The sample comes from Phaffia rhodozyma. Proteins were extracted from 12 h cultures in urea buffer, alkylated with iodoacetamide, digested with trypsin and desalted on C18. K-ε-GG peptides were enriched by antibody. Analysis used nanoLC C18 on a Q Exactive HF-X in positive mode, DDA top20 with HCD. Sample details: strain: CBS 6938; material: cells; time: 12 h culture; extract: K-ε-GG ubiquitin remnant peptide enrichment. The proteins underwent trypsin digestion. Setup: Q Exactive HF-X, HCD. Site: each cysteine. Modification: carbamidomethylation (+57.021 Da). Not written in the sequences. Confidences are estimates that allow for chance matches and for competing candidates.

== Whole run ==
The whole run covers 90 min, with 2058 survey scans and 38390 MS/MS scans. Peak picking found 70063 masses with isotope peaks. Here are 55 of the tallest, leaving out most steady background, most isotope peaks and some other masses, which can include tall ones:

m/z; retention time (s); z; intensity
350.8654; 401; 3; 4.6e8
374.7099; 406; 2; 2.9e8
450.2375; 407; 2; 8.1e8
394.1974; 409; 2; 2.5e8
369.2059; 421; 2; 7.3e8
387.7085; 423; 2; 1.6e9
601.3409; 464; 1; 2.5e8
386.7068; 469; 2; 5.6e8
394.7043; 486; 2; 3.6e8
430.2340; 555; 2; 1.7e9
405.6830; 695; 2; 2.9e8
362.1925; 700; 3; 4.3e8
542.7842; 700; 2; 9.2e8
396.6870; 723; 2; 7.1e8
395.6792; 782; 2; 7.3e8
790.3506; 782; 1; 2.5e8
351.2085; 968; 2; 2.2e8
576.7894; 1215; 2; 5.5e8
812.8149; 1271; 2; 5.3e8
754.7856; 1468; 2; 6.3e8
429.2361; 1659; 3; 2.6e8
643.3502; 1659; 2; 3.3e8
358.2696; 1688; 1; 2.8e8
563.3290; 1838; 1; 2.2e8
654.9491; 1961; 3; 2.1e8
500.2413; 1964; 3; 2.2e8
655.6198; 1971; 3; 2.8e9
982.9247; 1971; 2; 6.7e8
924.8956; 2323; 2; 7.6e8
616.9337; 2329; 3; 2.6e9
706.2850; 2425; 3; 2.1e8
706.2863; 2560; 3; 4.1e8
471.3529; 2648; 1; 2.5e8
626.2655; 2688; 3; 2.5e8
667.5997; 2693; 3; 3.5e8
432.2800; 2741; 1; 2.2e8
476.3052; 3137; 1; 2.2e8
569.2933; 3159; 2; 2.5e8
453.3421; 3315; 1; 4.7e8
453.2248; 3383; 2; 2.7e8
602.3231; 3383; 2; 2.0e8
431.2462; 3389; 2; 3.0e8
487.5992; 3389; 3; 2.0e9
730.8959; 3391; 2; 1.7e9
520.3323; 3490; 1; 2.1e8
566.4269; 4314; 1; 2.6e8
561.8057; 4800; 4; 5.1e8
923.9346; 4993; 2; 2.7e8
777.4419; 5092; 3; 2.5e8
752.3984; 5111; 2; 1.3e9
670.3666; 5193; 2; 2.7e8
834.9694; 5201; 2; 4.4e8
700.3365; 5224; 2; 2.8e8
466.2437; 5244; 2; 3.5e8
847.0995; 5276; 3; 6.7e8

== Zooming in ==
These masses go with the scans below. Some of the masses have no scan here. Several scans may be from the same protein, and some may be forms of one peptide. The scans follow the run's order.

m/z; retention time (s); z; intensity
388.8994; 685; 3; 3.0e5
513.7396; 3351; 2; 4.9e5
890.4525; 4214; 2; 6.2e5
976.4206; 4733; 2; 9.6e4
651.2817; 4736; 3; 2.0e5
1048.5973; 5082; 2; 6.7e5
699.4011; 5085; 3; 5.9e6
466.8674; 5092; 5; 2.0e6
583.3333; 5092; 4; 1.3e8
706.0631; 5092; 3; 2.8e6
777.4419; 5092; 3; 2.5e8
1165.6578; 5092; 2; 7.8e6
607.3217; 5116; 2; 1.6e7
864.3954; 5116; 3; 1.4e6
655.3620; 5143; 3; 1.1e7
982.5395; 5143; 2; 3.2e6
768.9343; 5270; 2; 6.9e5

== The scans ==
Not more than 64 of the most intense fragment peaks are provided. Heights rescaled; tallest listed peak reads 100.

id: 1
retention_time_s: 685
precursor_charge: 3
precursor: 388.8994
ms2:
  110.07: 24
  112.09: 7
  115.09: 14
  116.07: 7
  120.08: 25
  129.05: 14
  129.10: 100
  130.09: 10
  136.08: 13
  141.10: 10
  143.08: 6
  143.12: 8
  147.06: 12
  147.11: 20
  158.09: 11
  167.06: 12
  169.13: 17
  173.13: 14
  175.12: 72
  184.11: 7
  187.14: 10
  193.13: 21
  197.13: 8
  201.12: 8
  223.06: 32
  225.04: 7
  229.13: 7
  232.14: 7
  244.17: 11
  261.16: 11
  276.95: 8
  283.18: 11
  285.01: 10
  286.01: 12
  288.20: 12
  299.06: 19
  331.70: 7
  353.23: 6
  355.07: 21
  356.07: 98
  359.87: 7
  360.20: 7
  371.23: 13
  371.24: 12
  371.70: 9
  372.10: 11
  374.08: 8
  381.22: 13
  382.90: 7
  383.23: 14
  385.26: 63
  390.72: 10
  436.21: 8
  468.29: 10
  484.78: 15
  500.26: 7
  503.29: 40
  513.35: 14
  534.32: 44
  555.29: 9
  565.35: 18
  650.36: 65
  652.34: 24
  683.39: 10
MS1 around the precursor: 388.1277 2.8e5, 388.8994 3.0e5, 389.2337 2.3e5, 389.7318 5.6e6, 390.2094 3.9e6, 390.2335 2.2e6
Assignment: PVRPSDKPLR - high
Ion assignments: immonium R-NH3 = 112.09, y1-NH3 = 158.09, a2 = 169.13, y1 = 175.12, y3^2 = 193.13, b2 = 197.13, y2 = 288.20, b3 = 353.23, parent-H2O^3 = 382.90, parent-NH3^3 = 383.23, y3 = 385.26, b7^2 = 390.72, y8^2 = 484.78, y4 = 513.35, y9^2 = 534.32, b6 = 652.34

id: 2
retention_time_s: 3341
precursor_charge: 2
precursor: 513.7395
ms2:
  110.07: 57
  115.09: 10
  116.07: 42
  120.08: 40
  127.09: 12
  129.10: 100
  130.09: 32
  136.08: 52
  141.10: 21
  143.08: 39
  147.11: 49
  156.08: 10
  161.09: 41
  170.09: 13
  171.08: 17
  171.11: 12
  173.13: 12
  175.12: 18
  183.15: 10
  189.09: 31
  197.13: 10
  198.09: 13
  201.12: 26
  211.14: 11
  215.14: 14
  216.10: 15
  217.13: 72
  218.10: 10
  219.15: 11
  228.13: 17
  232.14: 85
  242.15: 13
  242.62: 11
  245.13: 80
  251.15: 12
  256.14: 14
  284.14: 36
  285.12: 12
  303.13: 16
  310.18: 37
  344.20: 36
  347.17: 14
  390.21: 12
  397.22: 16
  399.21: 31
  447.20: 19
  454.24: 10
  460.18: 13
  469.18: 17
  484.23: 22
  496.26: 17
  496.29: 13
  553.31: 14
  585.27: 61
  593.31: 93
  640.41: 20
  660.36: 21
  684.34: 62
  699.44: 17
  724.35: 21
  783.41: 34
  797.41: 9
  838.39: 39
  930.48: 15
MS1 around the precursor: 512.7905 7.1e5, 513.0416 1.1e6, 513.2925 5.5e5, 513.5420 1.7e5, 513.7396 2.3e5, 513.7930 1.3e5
Assignment: STNMPWYK - high
Ion assignments: y1-H2O = 129.10, y1-NH3 = 130.09, immonium Y = 136.08, y1 = 147.11, a2 = 161.09, b2-H2O = 171.08, b2 = 189.09, b3-H2O = 285.12, b3 = 303.13, y2 = 310.18, int(PWY) = 447.20, y3 = 496.26, y4 = 593.31, y5 = 724.35, y6 = 838.39

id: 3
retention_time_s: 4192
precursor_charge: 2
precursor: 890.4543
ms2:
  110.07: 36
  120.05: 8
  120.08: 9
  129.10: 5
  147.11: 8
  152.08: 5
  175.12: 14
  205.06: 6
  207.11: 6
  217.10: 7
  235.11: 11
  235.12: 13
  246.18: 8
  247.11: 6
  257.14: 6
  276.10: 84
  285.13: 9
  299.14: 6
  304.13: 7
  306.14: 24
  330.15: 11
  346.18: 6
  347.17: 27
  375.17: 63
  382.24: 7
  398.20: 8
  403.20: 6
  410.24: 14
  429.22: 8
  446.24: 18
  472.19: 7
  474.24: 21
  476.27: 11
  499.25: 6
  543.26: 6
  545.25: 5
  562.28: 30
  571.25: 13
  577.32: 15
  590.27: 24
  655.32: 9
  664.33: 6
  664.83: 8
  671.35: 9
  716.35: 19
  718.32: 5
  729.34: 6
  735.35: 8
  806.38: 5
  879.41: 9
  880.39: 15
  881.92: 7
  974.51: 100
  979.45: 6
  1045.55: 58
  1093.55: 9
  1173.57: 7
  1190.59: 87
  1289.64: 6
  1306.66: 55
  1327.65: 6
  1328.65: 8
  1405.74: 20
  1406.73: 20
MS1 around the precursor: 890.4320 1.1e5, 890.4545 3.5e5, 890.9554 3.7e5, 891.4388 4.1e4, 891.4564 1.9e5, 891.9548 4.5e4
Assignment: AGM[+15.9949]VVNFAPSNVTTEVK - high
Ion assignments: immonium F = 120.08, y1-H2O = 129.10, y1 = 147.11, int(GM[+15.9949]) = 205.06, y2 = 246.18, int(M[+15.9949]V) = 247.11, b3 = 276.10, int(PSN) = 299.14, int(GM[+15.9949]V) = 304.13, int(M[+15.9949]VV) = 346.18, a4 = 347.17, b4 = 375.17, int(PSNV) = 398.20, int(GM[+15.9949]VV) = 403.20, b5-CH4SO = 410.24, a5 = 446.24, b5 = 474.24, y4 = 476.27, int(PSNVT) = 499.25, b6-NH3 = 571.25, y5 = 577.32, b7-CH4SO = 671.35, b7-NH3 = 718.32, b7 = 735.35, b8 = 806.38, y9 = 974.51, y10 = 1045.55, y12-NH3 = 1289.64, y12 = 1306.66, y13 = 1405.74, y13+i = 1406.73

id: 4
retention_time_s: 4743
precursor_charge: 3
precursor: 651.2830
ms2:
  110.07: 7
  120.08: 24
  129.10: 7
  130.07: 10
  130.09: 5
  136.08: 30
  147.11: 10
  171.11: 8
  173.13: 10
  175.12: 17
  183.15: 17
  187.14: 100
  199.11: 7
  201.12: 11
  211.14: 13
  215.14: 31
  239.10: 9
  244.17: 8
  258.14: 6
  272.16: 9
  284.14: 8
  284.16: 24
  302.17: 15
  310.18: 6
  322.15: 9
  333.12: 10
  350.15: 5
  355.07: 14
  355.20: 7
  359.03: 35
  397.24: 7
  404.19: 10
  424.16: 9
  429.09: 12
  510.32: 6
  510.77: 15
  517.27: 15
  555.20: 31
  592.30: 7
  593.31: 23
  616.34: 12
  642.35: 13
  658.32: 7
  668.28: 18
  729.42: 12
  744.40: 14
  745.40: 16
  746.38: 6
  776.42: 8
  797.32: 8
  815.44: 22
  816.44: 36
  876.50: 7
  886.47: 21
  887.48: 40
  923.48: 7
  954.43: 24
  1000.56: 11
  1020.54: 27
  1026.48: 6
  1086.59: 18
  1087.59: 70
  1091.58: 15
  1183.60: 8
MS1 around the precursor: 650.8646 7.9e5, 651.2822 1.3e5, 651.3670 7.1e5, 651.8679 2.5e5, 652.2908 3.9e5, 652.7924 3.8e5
Compared with scan 2, this peptide measures about 925.36 Da heavier. The peaks in common include scan 2's y1, y2 and y4.
Assignment: HGDNMIEESTNMPWYK - fairly high
Ion assignments: immonium H = 110.07, y1-H2O = 129.10, y1-NH3 = 130.09, immonium Y = 136.08, y1 = 147.11, y2 = 310.18, b4 = 424.16, b5 = 555.20, y4 = 593.31, b6 = 668.28, b7 = 797.32

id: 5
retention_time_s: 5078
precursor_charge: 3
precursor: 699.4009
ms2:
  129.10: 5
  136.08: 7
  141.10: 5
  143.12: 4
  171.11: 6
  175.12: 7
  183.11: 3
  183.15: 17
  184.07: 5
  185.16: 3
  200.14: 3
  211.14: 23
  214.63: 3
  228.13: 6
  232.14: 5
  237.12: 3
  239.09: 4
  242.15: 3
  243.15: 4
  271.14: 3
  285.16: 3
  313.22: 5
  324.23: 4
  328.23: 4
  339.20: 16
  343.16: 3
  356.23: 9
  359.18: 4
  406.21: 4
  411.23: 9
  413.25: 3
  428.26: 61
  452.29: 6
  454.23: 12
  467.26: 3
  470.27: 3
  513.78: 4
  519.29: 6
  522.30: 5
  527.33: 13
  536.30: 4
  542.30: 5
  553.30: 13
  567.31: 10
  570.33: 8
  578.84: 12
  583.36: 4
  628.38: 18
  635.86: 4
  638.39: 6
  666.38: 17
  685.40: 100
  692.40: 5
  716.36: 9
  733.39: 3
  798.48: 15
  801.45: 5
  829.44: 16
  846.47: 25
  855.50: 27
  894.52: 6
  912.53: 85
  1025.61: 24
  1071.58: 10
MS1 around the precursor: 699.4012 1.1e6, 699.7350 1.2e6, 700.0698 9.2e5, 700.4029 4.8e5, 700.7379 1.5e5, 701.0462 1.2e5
Assignment: LPLQDVYK[+114.0429]IGGIGTVPVGR - high
Ion assignments: immonium Y = 136.08, int(IG-CO) = 143.12, int(IG) = 171.11, y1 = 175.12, a2 = 183.15, b2 = 211.14, y4^2 = 214.63, int(IGG) = 228.13, y2 = 232.14, int(LQ) = 242.15, int(GGIG) = 285.16, b3 = 324.23, int(K[+114.0429]I-CO) = 328.23, int(PLQ) = 339.20, int(QDV) = 343.16, int(K[+114.0429]I) = 356.23, int(YK[+114.0429]) = 406.21, y4-NH3 = 411.23, int(K[+114.0429]IG) = 413.25, y4 = 428.26, b4 = 452.29, int(PLQD) = 454.23, int(K[+114.0429]IGG) = 470.27, int(YK[+114.0429]I) = 519.29, y5 = 527.33, b8^2 = 536.30, int(PLQDV) = 553.30, b5 = 567.31, y6 = 628.38, a6 = 638.39, b6 = 666.38, y7 = 685.40, int(PLQDVY) = 716.36, y8 = 798.48, a7 = 801.45, b7 = 829.44, y9 = 855.50, y10-H2O = 894.52, y10 = 912.53, y11 = 1025.61, b8 = 1071.58

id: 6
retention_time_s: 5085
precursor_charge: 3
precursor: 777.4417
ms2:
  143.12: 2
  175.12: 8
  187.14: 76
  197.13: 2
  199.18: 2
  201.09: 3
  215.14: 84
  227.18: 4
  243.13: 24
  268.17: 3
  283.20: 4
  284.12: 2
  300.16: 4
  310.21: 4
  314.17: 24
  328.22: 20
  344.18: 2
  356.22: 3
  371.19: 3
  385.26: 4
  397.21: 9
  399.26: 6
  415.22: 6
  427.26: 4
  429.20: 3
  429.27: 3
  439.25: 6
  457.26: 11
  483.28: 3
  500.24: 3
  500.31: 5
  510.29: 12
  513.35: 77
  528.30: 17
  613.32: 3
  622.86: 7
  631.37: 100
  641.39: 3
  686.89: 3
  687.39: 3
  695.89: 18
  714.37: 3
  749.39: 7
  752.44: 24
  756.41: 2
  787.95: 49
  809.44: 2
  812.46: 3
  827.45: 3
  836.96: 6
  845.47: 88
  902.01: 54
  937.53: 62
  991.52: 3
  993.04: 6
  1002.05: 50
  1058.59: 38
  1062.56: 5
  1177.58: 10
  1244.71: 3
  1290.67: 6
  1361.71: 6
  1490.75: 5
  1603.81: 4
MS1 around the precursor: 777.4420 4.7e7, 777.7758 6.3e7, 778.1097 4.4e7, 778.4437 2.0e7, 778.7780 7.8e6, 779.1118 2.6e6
Compared with scan 1, the neutral mass is about 1165.63 Da heavier. The peaks in common include scan 1's y1, y3 and y4.
Assignment: TLLEAIDAIEPPVRPSDKPLR - high
Ion assignments: y1 = 175.12, a2 = 187.14, b2-H2O = 197.13, int(LL-CO) = 199.18, int(EA) = 201.09, b2 = 215.14, int(LL) = 227.18, int(LE) = 243.13, int(AID) = 300.16, b3-H2O = 310.21, int(LEA) = 314.17, b3 = 328.22, int(LLE) = 356.22, int(AIDA) = 371.19, y3 = 385.26, int(LLEA) = 427.26, int(EAID) = 429.20, a4 = 429.27, b4-H2O = 439.25, b4 = 457.26, a5 = 500.31, b5-H2O = 510.29, y4 = 513.35, b5 = 528.30, y11-NH3^2 = 622.86, y11^2 = 631.37, b6 = 641.39, y12-H2O^2 = 686.89, y12-NH3^2 = 687.39, y12^2 = 695.89, y13^2 = 752.44, b7 = 756.41, y14^2 = 787.95, b8-H2O = 809.44, y7 = 812.46, b8 = 827.45, y15-NH3^2 = 836.96, y15^2 = 845.47, y16^2 = 902.01, y17^2 = 937.53, y18-H2O^2 = 993.04, y18^2 = 1002.05, y19^2 = 1058.59, y11-NH3 = 1244.71

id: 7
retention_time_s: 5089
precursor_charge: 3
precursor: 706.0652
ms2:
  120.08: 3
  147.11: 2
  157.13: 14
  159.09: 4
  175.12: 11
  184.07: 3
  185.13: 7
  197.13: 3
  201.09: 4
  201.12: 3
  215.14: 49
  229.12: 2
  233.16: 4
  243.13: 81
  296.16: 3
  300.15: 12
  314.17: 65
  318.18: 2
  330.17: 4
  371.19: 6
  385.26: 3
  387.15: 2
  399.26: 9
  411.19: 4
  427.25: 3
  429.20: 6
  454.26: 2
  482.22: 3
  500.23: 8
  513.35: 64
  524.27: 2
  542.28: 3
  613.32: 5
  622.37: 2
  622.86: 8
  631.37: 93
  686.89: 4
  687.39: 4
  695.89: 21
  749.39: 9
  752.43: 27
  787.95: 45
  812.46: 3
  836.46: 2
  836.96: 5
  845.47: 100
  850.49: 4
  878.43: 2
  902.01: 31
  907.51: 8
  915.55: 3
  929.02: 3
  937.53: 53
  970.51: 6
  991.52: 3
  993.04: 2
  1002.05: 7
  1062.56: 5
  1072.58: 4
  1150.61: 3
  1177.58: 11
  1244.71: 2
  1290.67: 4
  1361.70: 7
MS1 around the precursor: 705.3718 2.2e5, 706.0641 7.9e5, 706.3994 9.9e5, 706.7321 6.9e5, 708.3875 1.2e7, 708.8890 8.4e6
Against scan 6, this peptide measures about 214.13 Da lighter. The two peak together, so the shorter may have broken off the longer in the ion source. Shared peaks include scan 6's y11^2, y12^2, y13^2, y14^2, y15^2, y16^2, y17^2 and y18^2. Moved by the same mass: that scan's b4 to 243.13 (b2 here), b5 to 314.17 (b3 here), b6 to 427.25 (b4 here), b7 to 542.28 (b5 here), b8 to 613.32 (b6 here).
Assignment: LEAIDAIEPPVRPSDKPLR - high
Ion assignments: int(AI-CO) = 157.13, y1 = 175.12, int(AI) = 185.13, int(PV) = 197.13, int(EA) = 201.09, int(ID-CO) = 201.12, a2 = 215.14, int(ID) = 229.12, b2 = 243.13, b3-H2O = 296.16, int(AID) = 300.15, b3 = 314.17, int(AIDA) = 371.19, y3 = 385.26, a4 = 399.26, b4 = 427.25, int(EAID) = 429.20, y4 = 513.35, b5-H2O = 524.27, b5 = 542.28, b6 = 613.32, y11-H2O^2 = 622.37, y11-NH3^2 = 622.86, y11^2 = 631.37, y12-H2O^2 = 686.89, y12-H2O^2+i = 687.39, y12^2 = 695.89, y13^2 = 752.43, y14^2 = 787.95, y7 = 812.46, y15-H2O^2 = 836.46, y15-NH3^2 = 836.96, y15^2 = 845.47, y16^2 = 902.01, y17-NH3^2 = 929.02, y17^2 = 937.53, y18-H2O^2 = 993.04, y18^2 = 1002.05, y11-NH3 = 1244.71

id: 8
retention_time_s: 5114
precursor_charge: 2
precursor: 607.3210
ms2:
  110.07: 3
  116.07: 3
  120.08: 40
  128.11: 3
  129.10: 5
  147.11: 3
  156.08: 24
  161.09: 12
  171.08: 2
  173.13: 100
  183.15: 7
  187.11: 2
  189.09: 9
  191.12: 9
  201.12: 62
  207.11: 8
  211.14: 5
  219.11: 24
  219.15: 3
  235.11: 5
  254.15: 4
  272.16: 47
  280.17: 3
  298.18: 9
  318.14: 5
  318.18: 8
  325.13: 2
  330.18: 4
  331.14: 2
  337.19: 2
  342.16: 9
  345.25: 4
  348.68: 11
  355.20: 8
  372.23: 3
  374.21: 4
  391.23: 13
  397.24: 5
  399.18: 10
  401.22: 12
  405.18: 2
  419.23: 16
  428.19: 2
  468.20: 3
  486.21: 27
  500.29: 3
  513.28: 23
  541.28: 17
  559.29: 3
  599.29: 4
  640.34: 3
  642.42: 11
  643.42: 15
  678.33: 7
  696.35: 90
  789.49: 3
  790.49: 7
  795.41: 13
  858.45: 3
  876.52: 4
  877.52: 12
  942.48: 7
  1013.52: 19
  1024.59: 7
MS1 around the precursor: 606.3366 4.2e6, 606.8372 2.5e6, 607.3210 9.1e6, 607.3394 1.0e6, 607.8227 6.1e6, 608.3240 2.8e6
Assignment: TVAFVPISGWH - high
Ion assignments: immonium H = 110.07, immonium F = 120.08, y1 = 156.08, a2 = 173.13, int(PI-CO) = 183.15, int(AF-CO) = 191.12, b2 = 201.12, int(PI) = 211.14, int(AF) = 219.11, b3-H2O = 254.15, b3 = 272.16, int(PIS-H2O) = 280.17, int(PIS) = 298.18, int(VAF) = 318.18, int(SGW) = 331.14, y2 = 342.16, y6^2 = 348.68, int(PISG) = 355.20, a4 = 391.23, int(VPIS) = 397.24, y3 = 399.18, b4-H2O = 401.22, b4 = 419.23, y4-H2O = 468.20, y4 = 486.21, b5-H2O = 500.29, int(PISGW) = 541.28, y5 = 599.29, y6-H2O = 678.33, y6 = 696.35, y7 = 795.41, y8 = 942.48, y9 = 1013.52

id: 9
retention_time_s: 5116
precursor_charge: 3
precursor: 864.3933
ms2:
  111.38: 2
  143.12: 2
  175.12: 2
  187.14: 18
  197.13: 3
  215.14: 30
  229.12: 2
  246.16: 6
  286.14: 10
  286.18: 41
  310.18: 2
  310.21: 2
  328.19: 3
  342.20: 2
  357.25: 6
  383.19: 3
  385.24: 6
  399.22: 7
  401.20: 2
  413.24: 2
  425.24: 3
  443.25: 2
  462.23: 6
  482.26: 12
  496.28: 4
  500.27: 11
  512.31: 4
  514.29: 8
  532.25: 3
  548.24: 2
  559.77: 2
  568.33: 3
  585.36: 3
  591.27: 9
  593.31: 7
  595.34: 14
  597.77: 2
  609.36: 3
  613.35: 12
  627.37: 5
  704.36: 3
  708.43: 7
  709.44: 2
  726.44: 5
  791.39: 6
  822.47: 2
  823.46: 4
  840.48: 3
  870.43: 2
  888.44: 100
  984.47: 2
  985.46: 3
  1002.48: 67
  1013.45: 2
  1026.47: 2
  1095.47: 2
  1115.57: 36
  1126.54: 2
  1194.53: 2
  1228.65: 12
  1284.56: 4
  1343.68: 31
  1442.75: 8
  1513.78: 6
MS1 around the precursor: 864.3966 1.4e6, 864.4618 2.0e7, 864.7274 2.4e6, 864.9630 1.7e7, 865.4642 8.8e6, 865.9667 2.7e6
Against scan 4, the neutral mass is about 639.33 Da heavier. Recurring here: that scan's y2 and y4. Shifted by that mass: that scan's b5 to 1194.53 (b11 here).
Assignment: VPISGWHGDNMIEESTNMPWYK - fairly high
Ion assignments: b2 = 197.13, y2 = 310.18, b3 = 310.21, b10^2 = 532.25, y4 = 593.31, b11^2 = 597.77, y8 = 1026.47, b11 = 1194.53, y10 = 1284.56

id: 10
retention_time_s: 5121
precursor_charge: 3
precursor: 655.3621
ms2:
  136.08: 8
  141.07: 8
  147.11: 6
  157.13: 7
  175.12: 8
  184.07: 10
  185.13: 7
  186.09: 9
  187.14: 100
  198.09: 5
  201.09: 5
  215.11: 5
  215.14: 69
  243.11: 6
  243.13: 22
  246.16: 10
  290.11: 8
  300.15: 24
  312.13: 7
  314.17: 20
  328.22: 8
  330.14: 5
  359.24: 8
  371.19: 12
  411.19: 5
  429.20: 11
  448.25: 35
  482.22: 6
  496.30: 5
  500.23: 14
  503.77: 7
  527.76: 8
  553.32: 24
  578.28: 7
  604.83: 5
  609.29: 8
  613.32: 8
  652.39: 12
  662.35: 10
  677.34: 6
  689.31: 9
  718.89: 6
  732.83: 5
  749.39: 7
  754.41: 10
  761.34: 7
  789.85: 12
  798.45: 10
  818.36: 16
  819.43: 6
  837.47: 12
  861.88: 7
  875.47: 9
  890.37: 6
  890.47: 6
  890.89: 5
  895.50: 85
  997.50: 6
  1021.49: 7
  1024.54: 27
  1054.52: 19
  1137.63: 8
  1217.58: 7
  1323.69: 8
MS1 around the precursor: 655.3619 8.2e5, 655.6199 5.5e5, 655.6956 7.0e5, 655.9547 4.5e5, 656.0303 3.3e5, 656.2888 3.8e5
Compared with scan 6, this peptide measures about 366.24 Da lighter. Recurring here: scan 6's b2 and b3. Shifted by that mass, divided by the ion's charge: scan 6's y4 to 147.11 (y1 here), y11^2 to 448.25 (y8^2 here), y14^2 to 604.83 (y11^2 here), y15^2 to 662.35 (y12^2 here), y16^2 to 718.89 (y13^2 here).
Assignment: TLLEAIDAIEPPVRPSDK - high
Ion assignments: y1 = 147.11, int(AI-CO) = 157.13, int(AI) = 185.13, a2 = 187.14, int(EA) = 201.09, b2 = 215.14, int(LE) = 243.13, int(AID) = 300.15, int(LEA) = 314.17, b3 = 328.22, int(AIDA) = 371.19, y4-NH3 = 429.20, y8^2 = 448.25, y9-H2O^2 = 503.77, y11^2 = 604.83, y12^2 = 662.35, y13^2 = 718.89, y14^2 = 754.41, y7 = 798.45, y16^2 = 875.47, y8 = 895.50, y9 = 1024.54, y10 = 1137.63, y12 = 1323.69

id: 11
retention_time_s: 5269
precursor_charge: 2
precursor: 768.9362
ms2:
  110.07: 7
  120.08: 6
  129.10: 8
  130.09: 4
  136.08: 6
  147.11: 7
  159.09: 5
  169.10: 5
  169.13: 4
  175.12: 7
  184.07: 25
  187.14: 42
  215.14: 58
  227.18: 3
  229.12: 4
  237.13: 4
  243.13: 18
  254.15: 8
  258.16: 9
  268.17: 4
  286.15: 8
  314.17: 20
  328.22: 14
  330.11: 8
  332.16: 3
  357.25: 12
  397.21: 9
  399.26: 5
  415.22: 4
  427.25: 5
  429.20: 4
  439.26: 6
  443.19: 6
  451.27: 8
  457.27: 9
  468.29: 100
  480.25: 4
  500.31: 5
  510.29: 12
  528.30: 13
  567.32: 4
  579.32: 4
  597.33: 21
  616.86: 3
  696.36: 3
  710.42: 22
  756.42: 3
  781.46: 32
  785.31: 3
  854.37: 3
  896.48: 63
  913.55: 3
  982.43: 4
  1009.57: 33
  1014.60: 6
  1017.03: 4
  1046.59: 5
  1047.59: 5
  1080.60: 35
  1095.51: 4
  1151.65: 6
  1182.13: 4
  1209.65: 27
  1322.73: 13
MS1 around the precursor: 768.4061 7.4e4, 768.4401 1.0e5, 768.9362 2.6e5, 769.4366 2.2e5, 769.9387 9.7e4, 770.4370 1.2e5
Against scan 10, the neutral mass is about 427.21 Da lighter. The peaks in common include that scan's b2 and b3. Moved by the same mass: that scan's y8 to 468.29 (y4 here), y9 to 597.33 (y5 here), y10 to 710.42 (y6 here), y12 to 896.48 (y8 here).
Assignment: TLLEAIDAIEPPVR - high
Ion assignments: y1 = 175.12, a2 = 187.14, b2 = 215.14, int(LL) = 227.18, int(ID) = 229.12, int(LE) = 243.13, int(LEA) = 314.17, b3 = 328.22, int(LLEA) = 427.25, int(EAID) = 429.20, b4-H2O = 439.26, y4-NH3 = 451.27, b4 = 457.27, y4 = 468.29, a5 = 500.31, b5-H2O = 510.29, b5 = 528.30, y5-H2O = 579.32, y5 = 597.33, y6 = 710.42, b7 = 756.42, y7 = 781.46, y8 = 896.48, y9 = 1009.57, y10 = 1080.60, y11 = 1209.65, y12 = 1322.73

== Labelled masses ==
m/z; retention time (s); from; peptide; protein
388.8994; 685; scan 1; PVRPSDKPLR; Translation elongation factor 1a (A0A0F7SHI4)
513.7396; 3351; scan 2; STNMPWYK; Translation elongation factor 1a (A0A0F7SHI4)
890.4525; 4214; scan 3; AGM[+15.9949]VVNFAPSNVTTEVK; Translation elongation factor 1a (A0A0F7SHI4)
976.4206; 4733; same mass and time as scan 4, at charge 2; HGDNMIEESTNMPWYK; Translation elongation factor 1a (A0A0F7SHI4)
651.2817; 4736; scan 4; HGDNMIEESTNMPWYK; Translation elongation factor 1a (A0A0F7SHI4)
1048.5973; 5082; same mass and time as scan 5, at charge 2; LPLQDVYK[+114.0429]IGGIGTVPVGR; Translation elongation factor 1a (A0A0F7SHI4)
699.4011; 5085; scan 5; LPLQDVYK[+114.0429]IGGIGTVPVGR; Translation elongation factor 1a (A0A0F7SHI4)
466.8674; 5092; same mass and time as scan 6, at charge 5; TLLEAIDAIEPPVRPSDKPLR; Translation elongation factor 1a (A0A0F7SHI4)
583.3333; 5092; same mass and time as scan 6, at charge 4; TLLEAIDAIEPPVRPSDKPLR; Translation elongation factor 1a (A0A0F7SHI4)
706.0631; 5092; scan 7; LEAIDAIEPPVRPSDKPLR; Translation elongation factor 1a (A0A0F7SHI4)
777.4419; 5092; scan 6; TLLEAIDAIEPPVRPSDKPLR; Translation elongation factor 1a (A0A0F7SHI4)
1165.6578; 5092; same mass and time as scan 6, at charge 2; TLLEAIDAIEPPVRPSDKPLR; Translation elongation factor 1a (A0A0F7SHI4)
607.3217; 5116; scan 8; TVAFVPISGWH; Translation elongation factor 1a (A0A0F7SHI4)
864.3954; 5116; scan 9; VPISGWHGDNMIEESTNMPWYK; Translation elongation factor 1a (A0A0F7SHI4)
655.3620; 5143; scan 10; TLLEAIDAIEPPVRPSDK; Translation elongation factor 1a (A0A0F7SHI4)
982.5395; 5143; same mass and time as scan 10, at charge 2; TLLEAIDAIEPPVRPSDK; Translation elongation factor 1a (A0A0F7SHI4)
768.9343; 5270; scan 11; TLLEAIDAIEPPVR; Translation elongation factor 1a (A0A0F7SHI4)

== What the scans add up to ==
- Scans 1, 2, 3, 4, 5, 6, 7, 8, 9, 10 and 11: 11 peptides of Translation elongation factor 1a (A0A0F7SHI4, Phaffia rhodozyma). These scans cover residues 242-267, 282-321 and 329-345 of its 517 residues.